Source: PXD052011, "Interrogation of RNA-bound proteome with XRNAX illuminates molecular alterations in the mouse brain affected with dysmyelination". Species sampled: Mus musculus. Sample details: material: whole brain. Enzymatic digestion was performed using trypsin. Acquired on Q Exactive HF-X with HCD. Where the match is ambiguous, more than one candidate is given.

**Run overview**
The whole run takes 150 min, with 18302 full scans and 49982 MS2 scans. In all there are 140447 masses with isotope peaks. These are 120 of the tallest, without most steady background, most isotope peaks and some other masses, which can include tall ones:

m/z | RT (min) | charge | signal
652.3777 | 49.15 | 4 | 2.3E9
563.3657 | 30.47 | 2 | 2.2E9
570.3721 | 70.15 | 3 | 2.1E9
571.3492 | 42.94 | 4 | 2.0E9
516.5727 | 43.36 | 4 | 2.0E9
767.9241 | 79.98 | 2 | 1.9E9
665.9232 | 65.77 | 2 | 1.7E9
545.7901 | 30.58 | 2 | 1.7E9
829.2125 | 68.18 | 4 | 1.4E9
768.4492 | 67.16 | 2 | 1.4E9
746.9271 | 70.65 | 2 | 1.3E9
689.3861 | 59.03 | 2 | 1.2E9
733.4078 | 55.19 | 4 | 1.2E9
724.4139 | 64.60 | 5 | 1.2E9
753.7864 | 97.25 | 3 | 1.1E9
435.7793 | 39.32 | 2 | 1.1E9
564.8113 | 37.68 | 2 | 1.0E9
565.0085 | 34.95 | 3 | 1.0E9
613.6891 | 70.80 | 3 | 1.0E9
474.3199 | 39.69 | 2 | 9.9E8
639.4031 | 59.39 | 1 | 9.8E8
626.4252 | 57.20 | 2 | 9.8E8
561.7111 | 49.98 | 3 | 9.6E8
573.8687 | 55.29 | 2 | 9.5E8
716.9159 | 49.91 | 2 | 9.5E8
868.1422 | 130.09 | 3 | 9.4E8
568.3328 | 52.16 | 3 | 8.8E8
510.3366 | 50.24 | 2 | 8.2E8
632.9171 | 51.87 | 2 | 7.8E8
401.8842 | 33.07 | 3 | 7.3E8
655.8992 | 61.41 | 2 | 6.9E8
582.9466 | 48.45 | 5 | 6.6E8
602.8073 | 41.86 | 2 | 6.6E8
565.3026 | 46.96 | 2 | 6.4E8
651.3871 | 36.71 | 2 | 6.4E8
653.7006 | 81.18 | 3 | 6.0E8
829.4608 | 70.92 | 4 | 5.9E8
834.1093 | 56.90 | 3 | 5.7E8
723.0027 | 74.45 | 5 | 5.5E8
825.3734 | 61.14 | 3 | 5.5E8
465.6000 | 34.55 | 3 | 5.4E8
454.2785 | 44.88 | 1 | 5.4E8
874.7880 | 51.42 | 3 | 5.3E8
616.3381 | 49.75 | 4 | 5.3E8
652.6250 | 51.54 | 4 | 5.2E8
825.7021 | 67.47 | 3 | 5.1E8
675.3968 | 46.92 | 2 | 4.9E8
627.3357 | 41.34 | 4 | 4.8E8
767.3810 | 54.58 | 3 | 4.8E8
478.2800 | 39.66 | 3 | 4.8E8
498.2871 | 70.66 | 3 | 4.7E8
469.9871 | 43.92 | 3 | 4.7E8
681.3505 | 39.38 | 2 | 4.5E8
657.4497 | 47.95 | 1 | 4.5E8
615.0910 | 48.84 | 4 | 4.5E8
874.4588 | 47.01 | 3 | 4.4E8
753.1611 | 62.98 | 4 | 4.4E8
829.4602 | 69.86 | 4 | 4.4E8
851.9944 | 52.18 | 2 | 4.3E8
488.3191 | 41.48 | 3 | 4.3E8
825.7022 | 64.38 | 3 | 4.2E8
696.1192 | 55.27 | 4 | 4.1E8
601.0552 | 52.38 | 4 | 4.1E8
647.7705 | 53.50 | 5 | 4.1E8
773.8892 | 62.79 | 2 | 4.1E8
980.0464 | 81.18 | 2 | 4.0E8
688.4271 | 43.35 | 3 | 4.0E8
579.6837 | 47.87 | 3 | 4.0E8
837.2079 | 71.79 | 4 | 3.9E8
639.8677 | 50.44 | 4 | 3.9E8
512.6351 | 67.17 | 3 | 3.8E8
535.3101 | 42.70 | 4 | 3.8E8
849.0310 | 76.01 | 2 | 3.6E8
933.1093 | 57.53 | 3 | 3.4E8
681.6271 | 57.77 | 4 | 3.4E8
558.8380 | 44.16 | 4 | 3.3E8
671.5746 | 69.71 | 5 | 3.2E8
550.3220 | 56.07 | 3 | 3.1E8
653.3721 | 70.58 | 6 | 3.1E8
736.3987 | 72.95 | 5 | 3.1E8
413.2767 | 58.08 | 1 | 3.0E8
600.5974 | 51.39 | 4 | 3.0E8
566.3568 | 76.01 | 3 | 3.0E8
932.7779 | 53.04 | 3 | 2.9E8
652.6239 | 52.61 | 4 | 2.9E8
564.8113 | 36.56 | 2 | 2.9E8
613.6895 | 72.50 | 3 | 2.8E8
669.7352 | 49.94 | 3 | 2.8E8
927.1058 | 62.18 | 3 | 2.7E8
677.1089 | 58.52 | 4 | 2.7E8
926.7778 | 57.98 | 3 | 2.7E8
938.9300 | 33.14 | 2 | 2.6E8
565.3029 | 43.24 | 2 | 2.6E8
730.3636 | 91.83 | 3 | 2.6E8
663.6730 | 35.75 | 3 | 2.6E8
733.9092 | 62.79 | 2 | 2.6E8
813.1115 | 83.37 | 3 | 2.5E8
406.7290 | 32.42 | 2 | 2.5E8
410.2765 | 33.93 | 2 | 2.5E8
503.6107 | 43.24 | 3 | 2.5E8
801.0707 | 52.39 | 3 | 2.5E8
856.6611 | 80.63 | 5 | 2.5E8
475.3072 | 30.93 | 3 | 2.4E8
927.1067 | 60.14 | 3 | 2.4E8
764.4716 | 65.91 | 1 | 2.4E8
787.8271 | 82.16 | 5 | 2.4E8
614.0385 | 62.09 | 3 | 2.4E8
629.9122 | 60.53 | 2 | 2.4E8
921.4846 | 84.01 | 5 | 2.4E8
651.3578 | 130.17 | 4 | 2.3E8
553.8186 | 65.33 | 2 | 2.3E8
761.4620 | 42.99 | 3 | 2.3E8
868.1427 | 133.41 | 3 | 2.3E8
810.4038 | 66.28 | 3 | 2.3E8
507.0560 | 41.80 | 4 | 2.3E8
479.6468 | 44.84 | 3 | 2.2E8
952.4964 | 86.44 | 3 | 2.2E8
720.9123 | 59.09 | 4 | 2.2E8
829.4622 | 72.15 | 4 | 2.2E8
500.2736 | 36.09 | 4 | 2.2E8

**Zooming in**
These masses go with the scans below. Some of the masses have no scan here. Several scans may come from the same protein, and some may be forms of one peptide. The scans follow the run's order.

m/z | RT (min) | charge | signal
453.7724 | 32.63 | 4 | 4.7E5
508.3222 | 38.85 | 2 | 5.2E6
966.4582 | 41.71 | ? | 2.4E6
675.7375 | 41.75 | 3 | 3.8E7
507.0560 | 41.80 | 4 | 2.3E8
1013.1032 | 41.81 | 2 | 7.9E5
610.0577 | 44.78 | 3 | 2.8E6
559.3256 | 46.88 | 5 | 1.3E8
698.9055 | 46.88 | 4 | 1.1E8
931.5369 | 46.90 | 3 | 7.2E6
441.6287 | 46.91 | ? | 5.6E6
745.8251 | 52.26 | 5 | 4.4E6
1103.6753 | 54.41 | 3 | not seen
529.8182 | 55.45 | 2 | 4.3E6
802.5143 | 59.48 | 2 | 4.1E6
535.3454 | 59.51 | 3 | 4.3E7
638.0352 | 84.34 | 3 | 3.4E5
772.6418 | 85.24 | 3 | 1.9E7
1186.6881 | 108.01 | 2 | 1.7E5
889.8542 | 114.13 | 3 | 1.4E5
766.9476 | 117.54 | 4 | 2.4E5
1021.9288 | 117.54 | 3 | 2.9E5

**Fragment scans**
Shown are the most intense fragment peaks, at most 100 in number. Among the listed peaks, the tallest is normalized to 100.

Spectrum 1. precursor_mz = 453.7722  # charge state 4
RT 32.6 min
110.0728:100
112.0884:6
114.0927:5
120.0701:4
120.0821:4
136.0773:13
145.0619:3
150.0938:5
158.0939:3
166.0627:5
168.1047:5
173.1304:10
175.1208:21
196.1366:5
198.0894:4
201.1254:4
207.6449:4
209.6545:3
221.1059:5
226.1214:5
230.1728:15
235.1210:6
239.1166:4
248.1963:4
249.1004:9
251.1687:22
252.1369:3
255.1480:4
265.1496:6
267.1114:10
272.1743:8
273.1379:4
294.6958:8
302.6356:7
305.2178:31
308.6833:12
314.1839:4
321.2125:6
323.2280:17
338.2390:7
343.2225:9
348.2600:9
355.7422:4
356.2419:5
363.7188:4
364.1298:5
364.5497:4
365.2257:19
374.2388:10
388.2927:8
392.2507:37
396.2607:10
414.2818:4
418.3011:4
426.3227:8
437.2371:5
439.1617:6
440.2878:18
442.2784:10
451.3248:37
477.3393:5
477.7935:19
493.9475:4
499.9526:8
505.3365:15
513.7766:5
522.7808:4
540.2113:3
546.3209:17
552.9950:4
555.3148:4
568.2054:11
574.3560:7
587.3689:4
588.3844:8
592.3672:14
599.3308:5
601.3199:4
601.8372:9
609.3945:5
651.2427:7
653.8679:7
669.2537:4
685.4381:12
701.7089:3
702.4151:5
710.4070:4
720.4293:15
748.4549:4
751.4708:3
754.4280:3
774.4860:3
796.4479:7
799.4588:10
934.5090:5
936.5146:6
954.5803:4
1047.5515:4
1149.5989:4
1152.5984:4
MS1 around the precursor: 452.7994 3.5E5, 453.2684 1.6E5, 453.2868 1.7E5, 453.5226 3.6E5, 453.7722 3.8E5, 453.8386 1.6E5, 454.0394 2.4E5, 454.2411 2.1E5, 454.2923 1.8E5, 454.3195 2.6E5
Sequences that fit:
1. (tmtpro)-SISQHYSK(tmtpro)PR isolated at M+1, probability 99%
From: RNA polymerase II-associated factor 1 homolog (Paf1, Q8K2T8)
Fragment ions: Imm-H (110.0728) | Imm-R-NH3 (112.0884) | Imm-Y (136.0773) | y1-NH3 (158.0939) | y1 (175.1208) | y2-NH3 (255.1480) | y2 (272.1743) | cleaved tag (305.2178) | y6³⁺ (364.5497) | b1 (392.2507) | y4²⁺ (396.2607) | a2 (477.3393) | y5²⁺ (477.7935) | b2 (505.3365) | y6²⁺ (546.3209) | b3-H2O (574.3560) | b3 (592.3672) | y7-NH3²⁺ (601.8372) | y8²⁺ (653.8679) | b4-H2O (702.4151) | y9²⁺ (710.4070) | b4 (720.4293) | y4-NH3 (774.4860) | y5 (954.5803)

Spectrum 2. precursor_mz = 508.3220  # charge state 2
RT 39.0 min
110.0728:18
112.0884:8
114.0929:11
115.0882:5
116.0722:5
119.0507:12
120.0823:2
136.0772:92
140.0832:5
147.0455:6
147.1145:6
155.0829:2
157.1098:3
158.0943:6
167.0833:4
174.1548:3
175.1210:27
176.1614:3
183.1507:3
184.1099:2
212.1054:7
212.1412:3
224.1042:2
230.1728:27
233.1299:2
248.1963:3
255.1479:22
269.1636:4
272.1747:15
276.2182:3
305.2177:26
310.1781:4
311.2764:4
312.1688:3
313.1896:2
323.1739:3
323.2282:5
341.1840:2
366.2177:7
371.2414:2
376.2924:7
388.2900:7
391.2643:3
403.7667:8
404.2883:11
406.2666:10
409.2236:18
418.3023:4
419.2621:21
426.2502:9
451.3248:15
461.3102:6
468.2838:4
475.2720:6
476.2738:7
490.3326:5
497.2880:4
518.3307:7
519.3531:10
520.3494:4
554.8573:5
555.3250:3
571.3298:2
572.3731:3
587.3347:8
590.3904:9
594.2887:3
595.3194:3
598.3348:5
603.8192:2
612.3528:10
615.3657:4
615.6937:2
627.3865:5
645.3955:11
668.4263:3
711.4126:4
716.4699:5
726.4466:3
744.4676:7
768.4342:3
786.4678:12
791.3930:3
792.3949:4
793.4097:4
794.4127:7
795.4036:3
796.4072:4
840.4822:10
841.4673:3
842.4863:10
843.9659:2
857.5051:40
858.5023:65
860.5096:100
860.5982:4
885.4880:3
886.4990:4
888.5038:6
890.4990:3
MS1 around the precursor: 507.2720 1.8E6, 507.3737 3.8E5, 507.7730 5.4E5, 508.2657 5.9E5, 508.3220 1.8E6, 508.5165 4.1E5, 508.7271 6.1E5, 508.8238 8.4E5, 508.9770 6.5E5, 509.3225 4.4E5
Sequences that fit:
1. (tmtpro)-VGPSVPR, probability 95%
From: Lysine-specific demethylase PHF2 (Phf2, Q9WTU0)
Fragment ions: Imm-R-NH3 (112.0884) | y1-H2O (157.1098) | y1-NH3 (158.0943) | y1 (175.1210) | y2-NH3 (255.1479) | y5-H2O²⁺ (269.1636) | y2 (272.1747) | cleaved tag (305.2177) | y3 (371.2414) | a1 (376.2924) | b1 (404.2883) | b2 (461.3102) | y5 (555.3250) | y6-NH3 (595.3194) | y6 (612.3528) | b4-H2O (627.3865) | b4 (645.3955) | a5 (716.4699) | b5-H2O (726.4466) | b5 (744.4676)

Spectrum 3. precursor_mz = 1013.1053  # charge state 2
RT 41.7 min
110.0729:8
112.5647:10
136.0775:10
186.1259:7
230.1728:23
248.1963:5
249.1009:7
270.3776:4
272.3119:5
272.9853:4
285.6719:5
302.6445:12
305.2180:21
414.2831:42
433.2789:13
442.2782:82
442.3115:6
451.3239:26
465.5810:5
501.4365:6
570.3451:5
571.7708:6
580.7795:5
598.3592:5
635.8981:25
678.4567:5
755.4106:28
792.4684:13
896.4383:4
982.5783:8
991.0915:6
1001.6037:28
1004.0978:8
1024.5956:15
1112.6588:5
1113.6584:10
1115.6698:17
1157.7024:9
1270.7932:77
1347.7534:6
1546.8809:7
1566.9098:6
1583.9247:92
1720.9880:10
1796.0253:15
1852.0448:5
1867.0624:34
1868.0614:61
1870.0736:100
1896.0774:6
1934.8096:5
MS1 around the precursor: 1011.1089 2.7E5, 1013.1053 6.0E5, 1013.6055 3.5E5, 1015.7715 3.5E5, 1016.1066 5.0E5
Sequences that fit:
1. (tmtpro)-HPTDIRPPEQVK(tmtpro), probability 98%
From: Neurofilament heavy polypeptide (Nefh, P19246)
Fragment ions: Imm-H (110.0729) | cleaved tag (305.2180) | a1 (414.2831) | b1 (442.2782) | y1 (451.3239) | y7-H2O²⁺ (570.3451) | y8²⁺ (635.8981) | y3 (678.4567) | b4 (755.4106) | y11²⁺ (792.4684) | y6 (1001.6037) | prec-H2O²⁺ (1004.0978) | b6 (1024.5956) | y7 (1157.7024) | y8 (1270.7932) | b9 (1347.7534) | y11-NH3 (1566.9098) | y11 (1583.9247)

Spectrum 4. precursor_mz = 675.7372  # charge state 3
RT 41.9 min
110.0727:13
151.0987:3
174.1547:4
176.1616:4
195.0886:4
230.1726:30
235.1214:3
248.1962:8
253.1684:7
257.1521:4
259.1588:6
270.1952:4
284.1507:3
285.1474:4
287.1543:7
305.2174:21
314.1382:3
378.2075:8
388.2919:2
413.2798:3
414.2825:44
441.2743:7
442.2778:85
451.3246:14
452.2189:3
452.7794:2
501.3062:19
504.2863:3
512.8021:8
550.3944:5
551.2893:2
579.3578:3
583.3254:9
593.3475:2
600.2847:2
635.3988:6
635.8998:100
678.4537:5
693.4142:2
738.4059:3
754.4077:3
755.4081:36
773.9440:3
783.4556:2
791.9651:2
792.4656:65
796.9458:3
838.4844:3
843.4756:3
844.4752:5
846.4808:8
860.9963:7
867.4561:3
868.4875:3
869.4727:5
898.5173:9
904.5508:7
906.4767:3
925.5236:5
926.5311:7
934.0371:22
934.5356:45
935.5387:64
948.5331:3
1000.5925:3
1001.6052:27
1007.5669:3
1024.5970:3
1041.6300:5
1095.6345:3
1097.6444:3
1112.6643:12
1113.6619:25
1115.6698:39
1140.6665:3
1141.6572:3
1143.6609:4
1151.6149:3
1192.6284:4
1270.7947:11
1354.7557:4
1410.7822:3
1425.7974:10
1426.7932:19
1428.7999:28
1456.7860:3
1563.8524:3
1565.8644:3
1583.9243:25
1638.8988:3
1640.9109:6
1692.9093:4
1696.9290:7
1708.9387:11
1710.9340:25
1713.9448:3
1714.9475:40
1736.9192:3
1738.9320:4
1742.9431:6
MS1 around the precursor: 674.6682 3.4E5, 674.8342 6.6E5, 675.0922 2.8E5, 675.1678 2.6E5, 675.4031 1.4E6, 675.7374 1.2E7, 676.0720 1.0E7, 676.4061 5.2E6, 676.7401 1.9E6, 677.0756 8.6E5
The same neutral mass as scan 3, at another charge and at about the same time. The peaks in common include scan 3's b6, y1, y3, y6, y8, y8²⁺, y11 and y11²⁺.
Sequences that fit:
1. (tmtpro)-HPTDIRPPEQVK(tmtpro), probability 99%
From: Neurofilament heavy polypeptide (Nefh, P19246)
Fragment ions: Imm-H (110.0727) | internal IR (270.1952) | cleaved tag (305.2174) | internal PTD (314.1382) | b4²⁺ (378.2075) | a1 (414.2825) | b1 (442.2778) | y1 (451.3246) | internal PPEQ (452.2189) | y5²⁺ (452.7794) | y6²⁺ (501.3062) | b6-NH3²⁺ (504.2863) | b6²⁺ (512.8021) | y2 (550.3944) | internal PPEQV (551.2893) | y7²⁺ (579.3578) | internal PTDIR (583.3254) | y8²⁺ (635.8998) | y3 (678.4537) | y9²⁺ (693.4142) | b10²⁺ (738.4059) | b4 (755.4081) | y11-H2O²⁺ (783.4556) | y11²⁺ (792.4656) | b5 (868.4875) | y5 (904.5508) | y6 (1001.6052) | b6-NH3 (1007.5669) | b6 (1024.5970) | y8 (1270.7947) | y11 (1583.9243)

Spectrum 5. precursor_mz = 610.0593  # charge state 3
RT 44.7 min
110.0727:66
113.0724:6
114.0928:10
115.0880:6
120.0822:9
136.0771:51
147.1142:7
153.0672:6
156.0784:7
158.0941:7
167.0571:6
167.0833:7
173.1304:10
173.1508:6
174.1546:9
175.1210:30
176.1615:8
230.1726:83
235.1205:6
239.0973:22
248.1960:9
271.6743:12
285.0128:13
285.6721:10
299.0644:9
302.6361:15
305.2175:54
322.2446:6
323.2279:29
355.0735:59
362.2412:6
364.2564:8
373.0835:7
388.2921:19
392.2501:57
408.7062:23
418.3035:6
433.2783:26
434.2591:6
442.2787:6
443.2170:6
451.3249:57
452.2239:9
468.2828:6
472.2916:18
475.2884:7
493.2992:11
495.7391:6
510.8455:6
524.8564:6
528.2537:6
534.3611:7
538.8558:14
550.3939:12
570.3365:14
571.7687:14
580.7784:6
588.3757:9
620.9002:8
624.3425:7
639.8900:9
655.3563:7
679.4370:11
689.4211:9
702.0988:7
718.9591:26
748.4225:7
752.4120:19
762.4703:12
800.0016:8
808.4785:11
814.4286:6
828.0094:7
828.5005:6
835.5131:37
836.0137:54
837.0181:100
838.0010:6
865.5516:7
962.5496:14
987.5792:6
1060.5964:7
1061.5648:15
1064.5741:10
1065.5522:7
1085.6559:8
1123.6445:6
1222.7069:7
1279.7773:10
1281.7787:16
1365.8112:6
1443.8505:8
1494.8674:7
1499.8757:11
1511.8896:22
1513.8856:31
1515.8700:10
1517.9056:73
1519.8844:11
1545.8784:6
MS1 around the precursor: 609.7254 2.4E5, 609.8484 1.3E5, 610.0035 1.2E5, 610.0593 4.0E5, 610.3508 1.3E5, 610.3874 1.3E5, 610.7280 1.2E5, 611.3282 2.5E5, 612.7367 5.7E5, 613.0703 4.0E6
Sequences that fit:
1. (tmtpro)-SPVK(tmtpro)EEVK(tmtpro), probability 90%
From: Neurofilament heavy polypeptide (Nefh, P19246)
Fragment ions: cleaved tag (305.2175) | a1 (364.2564) | b1 (392.2501) | y1 (451.3249) | b4²⁺ (510.8455) | y2 (550.3939) | b3 (588.3757) | y5²⁺ (620.9002) | b6²⁺ (639.8900) | y3 (679.4370) | b7²⁺ (689.4211) | y7²⁺ (718.9591) | y4 (808.4785)

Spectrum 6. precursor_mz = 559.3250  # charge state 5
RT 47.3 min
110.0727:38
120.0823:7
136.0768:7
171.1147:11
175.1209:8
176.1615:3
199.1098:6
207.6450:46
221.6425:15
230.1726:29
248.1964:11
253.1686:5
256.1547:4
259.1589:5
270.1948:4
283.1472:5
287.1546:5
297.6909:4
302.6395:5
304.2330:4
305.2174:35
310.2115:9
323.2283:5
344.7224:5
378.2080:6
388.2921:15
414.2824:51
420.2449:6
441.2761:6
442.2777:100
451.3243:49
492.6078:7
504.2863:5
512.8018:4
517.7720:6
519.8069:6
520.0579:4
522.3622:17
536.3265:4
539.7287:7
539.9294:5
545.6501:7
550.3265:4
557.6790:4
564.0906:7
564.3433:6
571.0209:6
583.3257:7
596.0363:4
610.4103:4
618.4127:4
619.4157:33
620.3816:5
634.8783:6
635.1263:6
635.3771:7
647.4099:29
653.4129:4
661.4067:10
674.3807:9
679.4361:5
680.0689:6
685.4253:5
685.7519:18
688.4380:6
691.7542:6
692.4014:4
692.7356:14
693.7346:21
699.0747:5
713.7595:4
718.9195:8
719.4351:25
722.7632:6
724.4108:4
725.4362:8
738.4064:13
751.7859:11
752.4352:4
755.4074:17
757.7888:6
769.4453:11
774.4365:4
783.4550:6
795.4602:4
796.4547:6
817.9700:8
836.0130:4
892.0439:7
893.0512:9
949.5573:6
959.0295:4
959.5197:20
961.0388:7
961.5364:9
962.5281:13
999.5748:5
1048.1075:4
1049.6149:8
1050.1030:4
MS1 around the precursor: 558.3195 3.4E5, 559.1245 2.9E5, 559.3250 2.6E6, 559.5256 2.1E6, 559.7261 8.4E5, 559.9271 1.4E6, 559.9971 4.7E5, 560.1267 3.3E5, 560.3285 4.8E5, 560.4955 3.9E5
Relative to scan 3, this peptide measures about 767.39 Da heavier. Recurring here: that scan's b1, b4 and y1.
Sequences that fit:
1. (tmtpro)-HPTDIRPPEQVK(tmtpro)S(ph)PAK(tmtpro), probability 99%
From: Neurofilament heavy polypeptide (Nefh, P19246)
Fragment ions: Imm-H (110.0727) | b1²⁺ (221.6425) | y2-NH3²⁺ (253.1686) | cleaved tag (305.2174) | y3²⁺ (310.2115) | y4-H3PO4²⁺ (344.7224) | b4²⁺ (378.2080) | a1 (414.2824) | b1 (442.2777) | y1 (451.3243) | b10³⁺ (492.6078) | b6-NH3²⁺ (504.2863) | b6²⁺ (512.8018) | y2 (522.3622) | prec-H3PO4⁵⁺ (539.7287) | prec-H3PO4⁵⁺ M+1 (539.9294) | internal PTDIR (583.3257) | y6-H3PO4²⁺ (610.4103) | y3 (619.4157) | b9²⁺ (674.3807) | y12³⁺ (680.0689) | y4-H3PO4 (688.4380) | b10²⁺ (738.4064) | b4 (755.4074) | y10-H3PO4²⁺ (836.0130)

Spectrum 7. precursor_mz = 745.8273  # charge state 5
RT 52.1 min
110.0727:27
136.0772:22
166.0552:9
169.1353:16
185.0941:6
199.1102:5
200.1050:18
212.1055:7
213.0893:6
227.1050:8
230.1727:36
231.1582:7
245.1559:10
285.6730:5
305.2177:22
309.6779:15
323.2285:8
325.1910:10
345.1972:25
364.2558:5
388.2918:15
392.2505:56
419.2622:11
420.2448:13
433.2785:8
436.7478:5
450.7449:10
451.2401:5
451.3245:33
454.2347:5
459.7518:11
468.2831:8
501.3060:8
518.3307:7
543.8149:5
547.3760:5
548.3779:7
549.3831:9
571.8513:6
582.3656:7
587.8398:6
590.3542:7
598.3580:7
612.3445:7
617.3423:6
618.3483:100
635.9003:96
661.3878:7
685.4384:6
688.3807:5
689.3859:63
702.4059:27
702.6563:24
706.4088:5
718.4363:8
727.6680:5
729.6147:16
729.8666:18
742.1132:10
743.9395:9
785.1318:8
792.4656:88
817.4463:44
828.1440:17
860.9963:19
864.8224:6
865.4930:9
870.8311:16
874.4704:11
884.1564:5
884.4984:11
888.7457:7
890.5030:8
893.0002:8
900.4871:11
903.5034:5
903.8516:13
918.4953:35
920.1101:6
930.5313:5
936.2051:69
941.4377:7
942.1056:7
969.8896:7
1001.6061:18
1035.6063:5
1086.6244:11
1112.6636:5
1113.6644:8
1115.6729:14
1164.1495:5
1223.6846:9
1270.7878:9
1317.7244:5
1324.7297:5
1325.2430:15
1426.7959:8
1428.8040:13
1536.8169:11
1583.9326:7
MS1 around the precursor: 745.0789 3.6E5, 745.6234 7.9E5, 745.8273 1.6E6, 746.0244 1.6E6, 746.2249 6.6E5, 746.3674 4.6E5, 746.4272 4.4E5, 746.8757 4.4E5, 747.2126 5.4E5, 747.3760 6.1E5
Sequences that fit:
1. (tmtpro)-SPEAQTPVQEEAK(tmtpro)HPTDIRPPEQVK(tmtpro) isolated at M+1, probability 98%
From: Neurofilament heavy polypeptide (Nefh, P19246)
Fragment ions: Imm-H (110.0727) | internal TP (199.1102) | internal AQ (200.1050) | internal PE (227.1050) | cleaved tag (305.2177) | internal PVQ (325.1910) | a1 (364.2558) | b1 (392.2505) | y1 (451.3245) | internal PVQE (454.2347) | y6²⁺ (501.3060) | a3 (590.3542) | b3 (618.3483) | y8²⁺ (635.9003) | a4 (661.3878) | b4 (689.3859) | y13³⁺ (718.4363) | y14³⁺ (742.1132) | y10²⁺ (743.9395) | y15³⁺ (785.1318) | y11²⁺ (792.4656) | b5 (817.4463) | y16³⁺ (828.1440) | y12²⁺ (860.9963) | y17³⁺ (870.8311) | a6 (890.5030) | b6-H2O (900.4871) | y18³⁺ (903.8516) | b6 (918.4953) | y19³⁺ (936.2051) | y20³⁺ (969.8896) | y6 (1001.6061) | y14²⁺ (1112.6636) | y8 (1270.7878) | y11 (1583.9326)

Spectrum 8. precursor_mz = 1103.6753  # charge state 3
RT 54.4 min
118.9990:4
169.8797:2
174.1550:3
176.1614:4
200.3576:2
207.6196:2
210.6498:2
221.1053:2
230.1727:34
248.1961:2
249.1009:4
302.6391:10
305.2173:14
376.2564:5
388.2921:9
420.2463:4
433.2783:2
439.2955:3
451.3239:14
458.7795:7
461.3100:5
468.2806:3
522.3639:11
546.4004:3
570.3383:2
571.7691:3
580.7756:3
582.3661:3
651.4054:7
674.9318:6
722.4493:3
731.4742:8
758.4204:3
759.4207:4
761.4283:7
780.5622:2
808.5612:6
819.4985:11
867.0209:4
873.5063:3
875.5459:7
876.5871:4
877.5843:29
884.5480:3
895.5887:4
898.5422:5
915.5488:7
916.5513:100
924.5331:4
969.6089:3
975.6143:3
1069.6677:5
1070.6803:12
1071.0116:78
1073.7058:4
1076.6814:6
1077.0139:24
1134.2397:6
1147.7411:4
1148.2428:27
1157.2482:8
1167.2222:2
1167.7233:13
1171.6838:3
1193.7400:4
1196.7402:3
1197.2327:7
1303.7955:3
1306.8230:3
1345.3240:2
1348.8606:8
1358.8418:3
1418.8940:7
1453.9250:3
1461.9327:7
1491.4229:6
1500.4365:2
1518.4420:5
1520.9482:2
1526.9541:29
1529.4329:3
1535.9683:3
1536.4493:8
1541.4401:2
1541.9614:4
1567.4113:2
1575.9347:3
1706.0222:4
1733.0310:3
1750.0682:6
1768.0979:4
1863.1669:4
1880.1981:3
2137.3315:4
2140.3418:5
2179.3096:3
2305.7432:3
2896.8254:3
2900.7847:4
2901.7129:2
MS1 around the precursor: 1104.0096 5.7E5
Sequences that fit:
1. (tmtpro)-AK(tmtpro)S(ph)PVK(tmtpro)EDIK(tmtpro)PPAEAK(tmtpro), probability 99%
From: Neurofilament heavy polypeptide (Nefh, P19246)
Fragment ions: cleaved tag (305.2173) | b1 (376.2564) | b3-H3PO4²⁺ (439.2955) | y1 (451.3239) | y6²⁺ (458.7795) | y2 (522.3639) | internal IK(tmtpro) (546.4004) | y3 (651.4054) | y7²⁺ (674.9318) | y4 (722.4493) | y8²⁺ (731.4742) | a2 (780.5622) | b2 (808.5612) | y5 (819.4985) | b7²⁺ (867.0209) | internal PVK(tmtpro)ED (873.5063) | b8-H3PO4²⁺ (875.5459) | b3-H3PO4 (877.5843) | y6-H2O (898.5422) | y6 (916.5513) | b8²⁺ (924.5331) | y11²⁺ (1069.6677) | prec-H3PO4³⁺ (1071.0116) | b5-H3PO4 (1073.7058) | b10-H3PO4²⁺ (1148.2428) | y13²⁺ (1167.7233) | b5 (1171.6838) | b10²⁺ (1197.2327) | b14-H3PO4²⁺ (1345.3240) | y7 (1348.8606) | y8 (1461.9327) | y10 (1706.0222) | b7 (1733.0310) | b8-H3PO4 (1750.0682) | b9-H3PO4 (1863.1669)

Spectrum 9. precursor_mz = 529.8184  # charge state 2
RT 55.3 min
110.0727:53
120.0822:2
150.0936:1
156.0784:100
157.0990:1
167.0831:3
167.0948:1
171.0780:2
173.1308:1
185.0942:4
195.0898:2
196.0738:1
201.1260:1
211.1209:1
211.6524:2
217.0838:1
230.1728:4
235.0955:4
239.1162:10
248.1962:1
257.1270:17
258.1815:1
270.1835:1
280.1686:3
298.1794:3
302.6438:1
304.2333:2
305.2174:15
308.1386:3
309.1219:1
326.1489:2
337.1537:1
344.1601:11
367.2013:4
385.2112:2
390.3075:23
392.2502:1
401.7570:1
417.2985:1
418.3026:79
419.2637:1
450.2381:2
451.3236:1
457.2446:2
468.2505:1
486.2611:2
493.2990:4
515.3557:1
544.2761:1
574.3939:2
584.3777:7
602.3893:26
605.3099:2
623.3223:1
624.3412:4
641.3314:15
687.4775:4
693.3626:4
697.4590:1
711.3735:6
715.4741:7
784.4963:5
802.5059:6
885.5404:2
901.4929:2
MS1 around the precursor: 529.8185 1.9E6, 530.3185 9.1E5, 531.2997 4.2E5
Sequences that fit:
1. (tmtpro)-IPSISTH, probability 99%
From: Neurofilament heavy polypeptide (Nefh, P19246)
Fragment ions: Imm-H (110.0727) | y1 (156.0784) | internal PS-CO (157.0990) | internal PS-H2O (167.0831) | internal SI-CO (173.1308) | internal PS (185.0942) | internal SI (201.1260) | y2-H2O (239.1162) | y2 (257.1270) | internal PSI-H2O (280.1686) | internal PSI (298.1794) | cleaved tag (305.2174) | y3-H2O (326.1489) | y3 (344.1601) | internal PSIS (385.2112) | a1 (390.3075) | b1 (418.3026) | y4 (457.2446) | internal PSIST (486.2611) | b2 (515.3557) | y5 (544.2761) | a3 (574.3939) | b3-H2O (584.3777) | b3 (602.3893) | y6-H2O (623.3223) | y6 (641.3314) | a4 (687.4775) | b4-H2O (697.4590) | b4 (715.4741) | b5-H2O (784.4963) | b5 (802.5059) | b6-H2O (885.5404)

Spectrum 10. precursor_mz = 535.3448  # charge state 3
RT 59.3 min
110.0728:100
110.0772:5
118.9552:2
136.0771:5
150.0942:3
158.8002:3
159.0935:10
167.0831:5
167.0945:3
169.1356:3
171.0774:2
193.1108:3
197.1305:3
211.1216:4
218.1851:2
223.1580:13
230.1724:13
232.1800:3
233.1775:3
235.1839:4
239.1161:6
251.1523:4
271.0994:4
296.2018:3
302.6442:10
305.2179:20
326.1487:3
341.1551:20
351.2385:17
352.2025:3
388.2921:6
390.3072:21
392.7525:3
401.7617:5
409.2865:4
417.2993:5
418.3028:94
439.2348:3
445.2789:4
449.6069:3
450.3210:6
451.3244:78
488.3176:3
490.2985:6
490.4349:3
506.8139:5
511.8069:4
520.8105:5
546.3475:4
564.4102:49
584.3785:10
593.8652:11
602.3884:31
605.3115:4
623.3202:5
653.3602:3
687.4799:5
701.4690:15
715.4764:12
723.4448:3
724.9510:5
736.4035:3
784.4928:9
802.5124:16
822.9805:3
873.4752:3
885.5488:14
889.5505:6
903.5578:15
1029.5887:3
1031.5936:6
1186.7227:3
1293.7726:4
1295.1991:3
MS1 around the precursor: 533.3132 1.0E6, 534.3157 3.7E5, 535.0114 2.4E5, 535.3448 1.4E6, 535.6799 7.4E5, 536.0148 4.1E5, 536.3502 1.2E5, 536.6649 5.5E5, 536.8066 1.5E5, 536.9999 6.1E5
Against scan 9, this peptide measures about 545.39 Da heavier. Recurring here: that scan's b1, b3, b4 and b5. Shifted by that mass: that scan's y1 to 701.4690 (y3 here), y3 to 889.5505 (y5 here), y6 to 1186.7227 (y8 here).
Sequences that fit:
1. (tmtpro)-IPSISTHIK(tmtpro), probability 99%
From: Neurofilament heavy polypeptide (Nefh, P19246)
Fragment ions: Imm-H (110.0728) | internal TH-CO (211.1216) | internal HI-CO (223.1580) | internal TH (239.1161) | internal HI (251.1523) | cleaved tag (305.2179) | internal STH (326.1487) | y3²⁺ (351.2385) | internal THI (352.2025) | a1 (390.3072) | y4²⁺ (401.7617) | b1 (418.3028) | internal ISTH (439.2348) | y5²⁺ (445.2789) | y1 (451.3244) | b7-H2O²⁺ (511.8069) | b7²⁺ (520.8105) | y2 (564.4102) | b3-H2O (584.3785) | y8²⁺ (593.8652) | b3 (602.3884) | internal PSISTH (623.3202) | a4 (687.4799) | y3 (701.4690) | b4 (715.4764) | b5-H2O (784.4928) | b5 (802.5124) | b6-H2O (885.5488) | y5 (889.5505) | b6 (903.5578) | y8 (1186.7227)

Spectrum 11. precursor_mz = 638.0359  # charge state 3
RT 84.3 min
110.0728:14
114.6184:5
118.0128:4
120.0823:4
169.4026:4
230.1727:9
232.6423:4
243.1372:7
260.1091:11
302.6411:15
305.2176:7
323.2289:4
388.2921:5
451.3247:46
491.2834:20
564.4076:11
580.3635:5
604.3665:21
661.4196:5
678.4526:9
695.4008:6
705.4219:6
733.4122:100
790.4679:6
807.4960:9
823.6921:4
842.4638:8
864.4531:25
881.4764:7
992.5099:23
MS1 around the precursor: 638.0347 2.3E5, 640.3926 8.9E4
Sequences that fit:
1. (tmtpro)-ADLEMQIENLK(tmtpro), probability 99%
From: Keratin, type I cytoskeletal 17 (KRT17, Q04695, Homo sapiens) (or a close relative), a common contaminant
Fragment ions: internal LE (243.1372) | internal MQ (260.1091) | cleaved tag (305.2176) | y1 (451.3247) | b2 (491.2834) | y2 (564.4076) | b3 (604.3665) | y3-NH3 (661.4196) | y3 (678.4526) | b4 (733.4122) | y4-NH3 (790.4679) | y4 (807.4960) | b5 (864.4531) | b6 (992.5099)

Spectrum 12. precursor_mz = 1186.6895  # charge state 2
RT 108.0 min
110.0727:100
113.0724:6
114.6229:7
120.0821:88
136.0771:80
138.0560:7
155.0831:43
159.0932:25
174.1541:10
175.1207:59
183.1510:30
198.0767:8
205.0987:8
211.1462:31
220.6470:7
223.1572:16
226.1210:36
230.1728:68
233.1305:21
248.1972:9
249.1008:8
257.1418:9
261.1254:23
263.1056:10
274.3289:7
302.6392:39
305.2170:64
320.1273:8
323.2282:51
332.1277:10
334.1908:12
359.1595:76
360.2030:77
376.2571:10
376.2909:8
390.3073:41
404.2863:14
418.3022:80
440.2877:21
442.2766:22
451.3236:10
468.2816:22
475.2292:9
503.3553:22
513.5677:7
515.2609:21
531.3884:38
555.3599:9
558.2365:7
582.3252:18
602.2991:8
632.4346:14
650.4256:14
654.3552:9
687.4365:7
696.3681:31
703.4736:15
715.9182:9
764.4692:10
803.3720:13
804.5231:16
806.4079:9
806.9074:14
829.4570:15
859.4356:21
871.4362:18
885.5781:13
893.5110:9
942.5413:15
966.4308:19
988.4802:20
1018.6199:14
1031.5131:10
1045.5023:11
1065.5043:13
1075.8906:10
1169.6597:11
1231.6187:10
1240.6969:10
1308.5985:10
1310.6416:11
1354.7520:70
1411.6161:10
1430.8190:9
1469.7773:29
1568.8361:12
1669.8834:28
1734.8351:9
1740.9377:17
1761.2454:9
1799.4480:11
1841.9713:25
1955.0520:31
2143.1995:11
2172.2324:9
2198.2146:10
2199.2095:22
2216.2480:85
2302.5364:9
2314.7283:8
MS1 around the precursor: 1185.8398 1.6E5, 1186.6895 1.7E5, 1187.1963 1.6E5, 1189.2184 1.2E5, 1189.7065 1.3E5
Sequences that fit:
1. (tmtpro)-ILTATVDNANILLQIDNAR, probability 99%
From: Keratin, type I cytoskeletal 17 (KRT17, Q04695, Homo sapiens) (or a close relative), a common contaminant
Fragment ions: y1 (175.1207) | cleaved tag (305.2170) | y3 (360.2030) | a1 (390.3073) | b1 (418.3022) | y4 (475.2292) | b2 (531.3884) | b3 (632.4346) | b4 (703.4736) | b5 (804.5231) | y7 (829.4570) | b6-H2O (885.5781) | y8 (942.5413) | b7 (1018.6199) | y10 (1169.6597) | y11 (1240.6969) | y12 (1354.7520) | b11 (1430.8190) | y13 (1469.7773) | y14 (1568.8361) | y15 (1669.8834) | y16 (1740.9377) | y17 (1841.9713) | y18 (1955.0520) | b18 (2198.2146) | b18 M+1 (2199.2095)

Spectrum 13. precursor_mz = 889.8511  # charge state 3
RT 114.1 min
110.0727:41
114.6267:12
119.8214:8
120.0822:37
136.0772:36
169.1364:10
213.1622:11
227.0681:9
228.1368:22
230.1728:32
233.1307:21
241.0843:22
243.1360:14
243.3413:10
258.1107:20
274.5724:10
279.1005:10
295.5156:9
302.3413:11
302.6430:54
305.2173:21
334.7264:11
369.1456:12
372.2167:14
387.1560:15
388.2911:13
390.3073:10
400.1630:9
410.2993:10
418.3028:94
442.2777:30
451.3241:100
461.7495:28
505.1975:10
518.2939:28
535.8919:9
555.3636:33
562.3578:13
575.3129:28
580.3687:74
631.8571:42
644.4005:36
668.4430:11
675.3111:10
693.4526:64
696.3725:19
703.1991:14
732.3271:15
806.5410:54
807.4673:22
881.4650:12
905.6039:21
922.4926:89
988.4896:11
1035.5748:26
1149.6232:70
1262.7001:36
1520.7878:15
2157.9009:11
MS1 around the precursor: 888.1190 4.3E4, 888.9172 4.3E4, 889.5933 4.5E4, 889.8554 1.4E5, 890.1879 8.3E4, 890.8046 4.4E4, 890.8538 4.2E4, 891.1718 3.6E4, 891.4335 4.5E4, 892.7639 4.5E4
Sequences that fit:
1. (tmtpro)-LPEYDLNIEEQLVLIEK(tmtpro) isolated at M+1, probability 95%
2. (tmtpro)-LPEYDLNIEEQ(deam)LVLIEK(tmtpro), probability 5%
From: Erbin (Erbin, Q80TH2)
Fragment ions (top candidate): Imm-Y (136.0772) | internal LV (213.1622) | internal LN (228.1368) | internal IE (243.1360) | internal EQ (258.1107) | internal YD (279.1005) | cleaved tag (305.2173) | internal EEQ-H2O (369.1456) | internal EEQ (387.1560) | a1 (390.3073) | b1 (418.3028) | y1 (451.3241) | internal PEYD (505.1975) | y2-H2O (562.3578) | y2 (580.3687) | b3 (644.4005) | y3 (693.4526) | internal PEYDLN (732.3271) | y4 (806.5410) | b4 (807.4673) | y5 (905.6039) | b5 (922.4926) | b6 (1035.5748) | b7 (1149.6232) | b8 (1262.7001) | b10 (1520.7878)

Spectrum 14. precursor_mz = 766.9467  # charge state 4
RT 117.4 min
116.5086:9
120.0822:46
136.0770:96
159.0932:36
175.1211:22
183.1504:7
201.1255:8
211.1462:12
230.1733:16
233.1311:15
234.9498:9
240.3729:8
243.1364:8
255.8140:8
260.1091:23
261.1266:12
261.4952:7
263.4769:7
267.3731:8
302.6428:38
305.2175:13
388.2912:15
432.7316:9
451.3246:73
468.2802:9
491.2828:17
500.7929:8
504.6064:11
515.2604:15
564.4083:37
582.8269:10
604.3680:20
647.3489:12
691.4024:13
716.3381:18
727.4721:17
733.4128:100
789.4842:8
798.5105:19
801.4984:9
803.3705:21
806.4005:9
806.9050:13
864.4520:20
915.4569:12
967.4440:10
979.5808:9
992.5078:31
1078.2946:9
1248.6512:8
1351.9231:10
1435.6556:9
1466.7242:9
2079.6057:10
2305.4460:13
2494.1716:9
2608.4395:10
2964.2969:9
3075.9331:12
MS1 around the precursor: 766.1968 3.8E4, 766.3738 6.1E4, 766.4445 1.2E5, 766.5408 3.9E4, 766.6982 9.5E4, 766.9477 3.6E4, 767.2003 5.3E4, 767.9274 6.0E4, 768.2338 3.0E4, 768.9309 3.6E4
Sequences that fit:
1. (tmtpro)-ADLEMQIENLK(tmtpro)EELAYLK(tmtpro) isolated at M+2, probability 98%
From: Keratin, type I cytoskeletal 17 (KRT17, Q04695, Homo sapiens) (or a close relative), a common contaminant
Fragment ions: Imm-Y (136.0770) | internal LE (243.1364) | internal MQ (260.1091) | cleaved tag (305.2175) | y1 (451.3246) | b2 (491.2828) | y2 (564.4083) | b3 (604.3680) | internal K(tmtpro)EE (691.4024) | y3 (727.4721) | b4 (733.4128) | internal ENLK(tmtpro) (789.4842) | y4 (798.5105) | y8²⁺ (801.4984) | b5 (864.4520) | y11²⁺ (979.5808) | b6 (992.5078)

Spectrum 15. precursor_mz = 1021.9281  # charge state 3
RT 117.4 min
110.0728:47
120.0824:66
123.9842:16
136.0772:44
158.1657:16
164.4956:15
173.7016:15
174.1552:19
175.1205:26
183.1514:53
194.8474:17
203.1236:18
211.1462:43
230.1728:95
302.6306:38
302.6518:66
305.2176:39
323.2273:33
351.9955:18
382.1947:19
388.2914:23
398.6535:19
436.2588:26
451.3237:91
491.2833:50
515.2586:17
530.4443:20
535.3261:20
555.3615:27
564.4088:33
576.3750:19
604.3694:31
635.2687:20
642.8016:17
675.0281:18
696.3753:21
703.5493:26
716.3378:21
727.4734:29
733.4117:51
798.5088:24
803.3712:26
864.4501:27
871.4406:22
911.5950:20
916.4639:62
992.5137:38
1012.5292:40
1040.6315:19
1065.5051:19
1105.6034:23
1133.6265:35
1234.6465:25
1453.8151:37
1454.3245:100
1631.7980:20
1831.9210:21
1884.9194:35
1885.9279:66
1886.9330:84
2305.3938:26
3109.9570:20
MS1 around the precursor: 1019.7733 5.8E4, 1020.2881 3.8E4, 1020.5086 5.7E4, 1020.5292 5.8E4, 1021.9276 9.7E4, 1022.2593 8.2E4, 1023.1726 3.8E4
Sequences that fit:
1. (tmtpro)-ADLEMQIENLK(tmtpro)EELAYLK(tmtpro) isolated at M+1, probability 95%
From: Keratin, type I cytoskeletal 17 (KRT17, Q04695, Homo sapiens) (or a close relative), a common contaminant
Fragment ions: Imm-Y (136.0772) | cleaved tag (305.2176) | y1 (451.3237) | b2 (491.2833) | y2 (564.4088) | a3 (576.3750) | b3 (604.3694) | y3 (727.4734) | b4 (733.4117) | y4 (798.5088) | b5 (864.4501) | y5 (911.5950) | b6 (992.5137) | y6 (1040.6315) | b7 (1105.6034) | b8 (1234.6465)

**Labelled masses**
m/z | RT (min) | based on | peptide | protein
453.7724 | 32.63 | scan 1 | (tmtpro)-SISQHYSK(tmtpro)PR isolated at M+1 | Paf1
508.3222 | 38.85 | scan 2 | (tmtpro)-VGPSVPR | Phf2
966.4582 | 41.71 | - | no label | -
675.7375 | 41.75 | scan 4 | (tmtpro)-HPTDIRPPEQVK(tmtpro) | Nefh
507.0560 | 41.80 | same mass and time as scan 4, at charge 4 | (tmtpro)-HPTDIRPPEQVK(tmtpro) | Nefh
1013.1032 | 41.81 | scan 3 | (tmtpro)-HPTDIRPPEQVK(tmtpro) | Nefh
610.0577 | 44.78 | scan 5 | (tmtpro)-SPVK(tmtpro)EEVK(tmtpro) | Nefh
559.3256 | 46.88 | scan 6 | (tmtpro)-HPTDIRPPEQVK(tmtpro)S(ph)PAK(tmtpro) | Nefh
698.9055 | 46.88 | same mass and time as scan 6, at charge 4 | (tmtpro)-HPTDIRPPEQVK(tmtpro)S(ph)PAK(tmtpro) | Nefh
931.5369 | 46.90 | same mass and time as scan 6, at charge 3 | (tmtpro)-HPTDIRPPEQVK(tmtpro)S(ph)PAK(tmtpro) | Nefh
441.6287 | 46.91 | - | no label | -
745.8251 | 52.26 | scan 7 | (tmtpro)-SPEAQTPVQEEAK(tmtpro)HPTDIRPPEQVK(tmtpro) isolated at M+1 | Nefh
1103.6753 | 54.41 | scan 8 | (tmtpro)-AK(tmtpro)S(ph)PVK(tmtpro)EDIK(tmtpro)PPAEAK(tmtpro) | Nefh
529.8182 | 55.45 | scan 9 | (tmtpro)-IPSISTH | Nefh
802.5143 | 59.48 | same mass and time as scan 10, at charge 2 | (tmtpro)-IPSISTHIK(tmtpro) | Nefh
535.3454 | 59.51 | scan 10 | (tmtpro)-IPSISTHIK(tmtpro) | Nefh
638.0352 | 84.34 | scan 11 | (tmtpro)-ADLEMQIENLK(tmtpro) | KRT17 of Homo sapiens (or a close relative), a contaminant
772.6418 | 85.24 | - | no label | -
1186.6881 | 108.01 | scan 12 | (tmtpro)-ILTATVDNANILLQIDNAR | KRT17 of Homo sapiens (or a close relative), a contaminant
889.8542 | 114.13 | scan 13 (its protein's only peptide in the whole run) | (tmtpro)-LPEYDLNIEEQLVLIEK(tmtpro) isolated at M+1 | Erbin (rests on one peptide)
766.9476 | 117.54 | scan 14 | (tmtpro)-ADLEMQIENLK(tmtpro)EELAYLK(tmtpro) isolated at M+2 | KRT17 of Homo sapiens (or a close relative), a contaminant
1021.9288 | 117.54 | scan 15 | (tmtpro)-ADLEMQIENLK(tmtpro)EELAYLK(tmtpro) isolated at M+1 | KRT17 of Homo sapiens (or a close relative), a contaminant

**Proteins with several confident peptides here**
- Scans 3, 4, 5, 6, 7, 8, 9 and 10: 7 peptides of Neurofilament heavy polypeptide (Nefh, P19246). These scans cover residues 427-435, 793-808, 834-862 and 888-895 of its 1090 residues.
- Scans 11, 12, 14 and 15: 3 peptides of Keratin, type I cytoskeletal 17 (KRT17, Q04695, Homo sapiens), a common contaminant. These scans cover residues 145-163 and 202-219 of its 432 residues.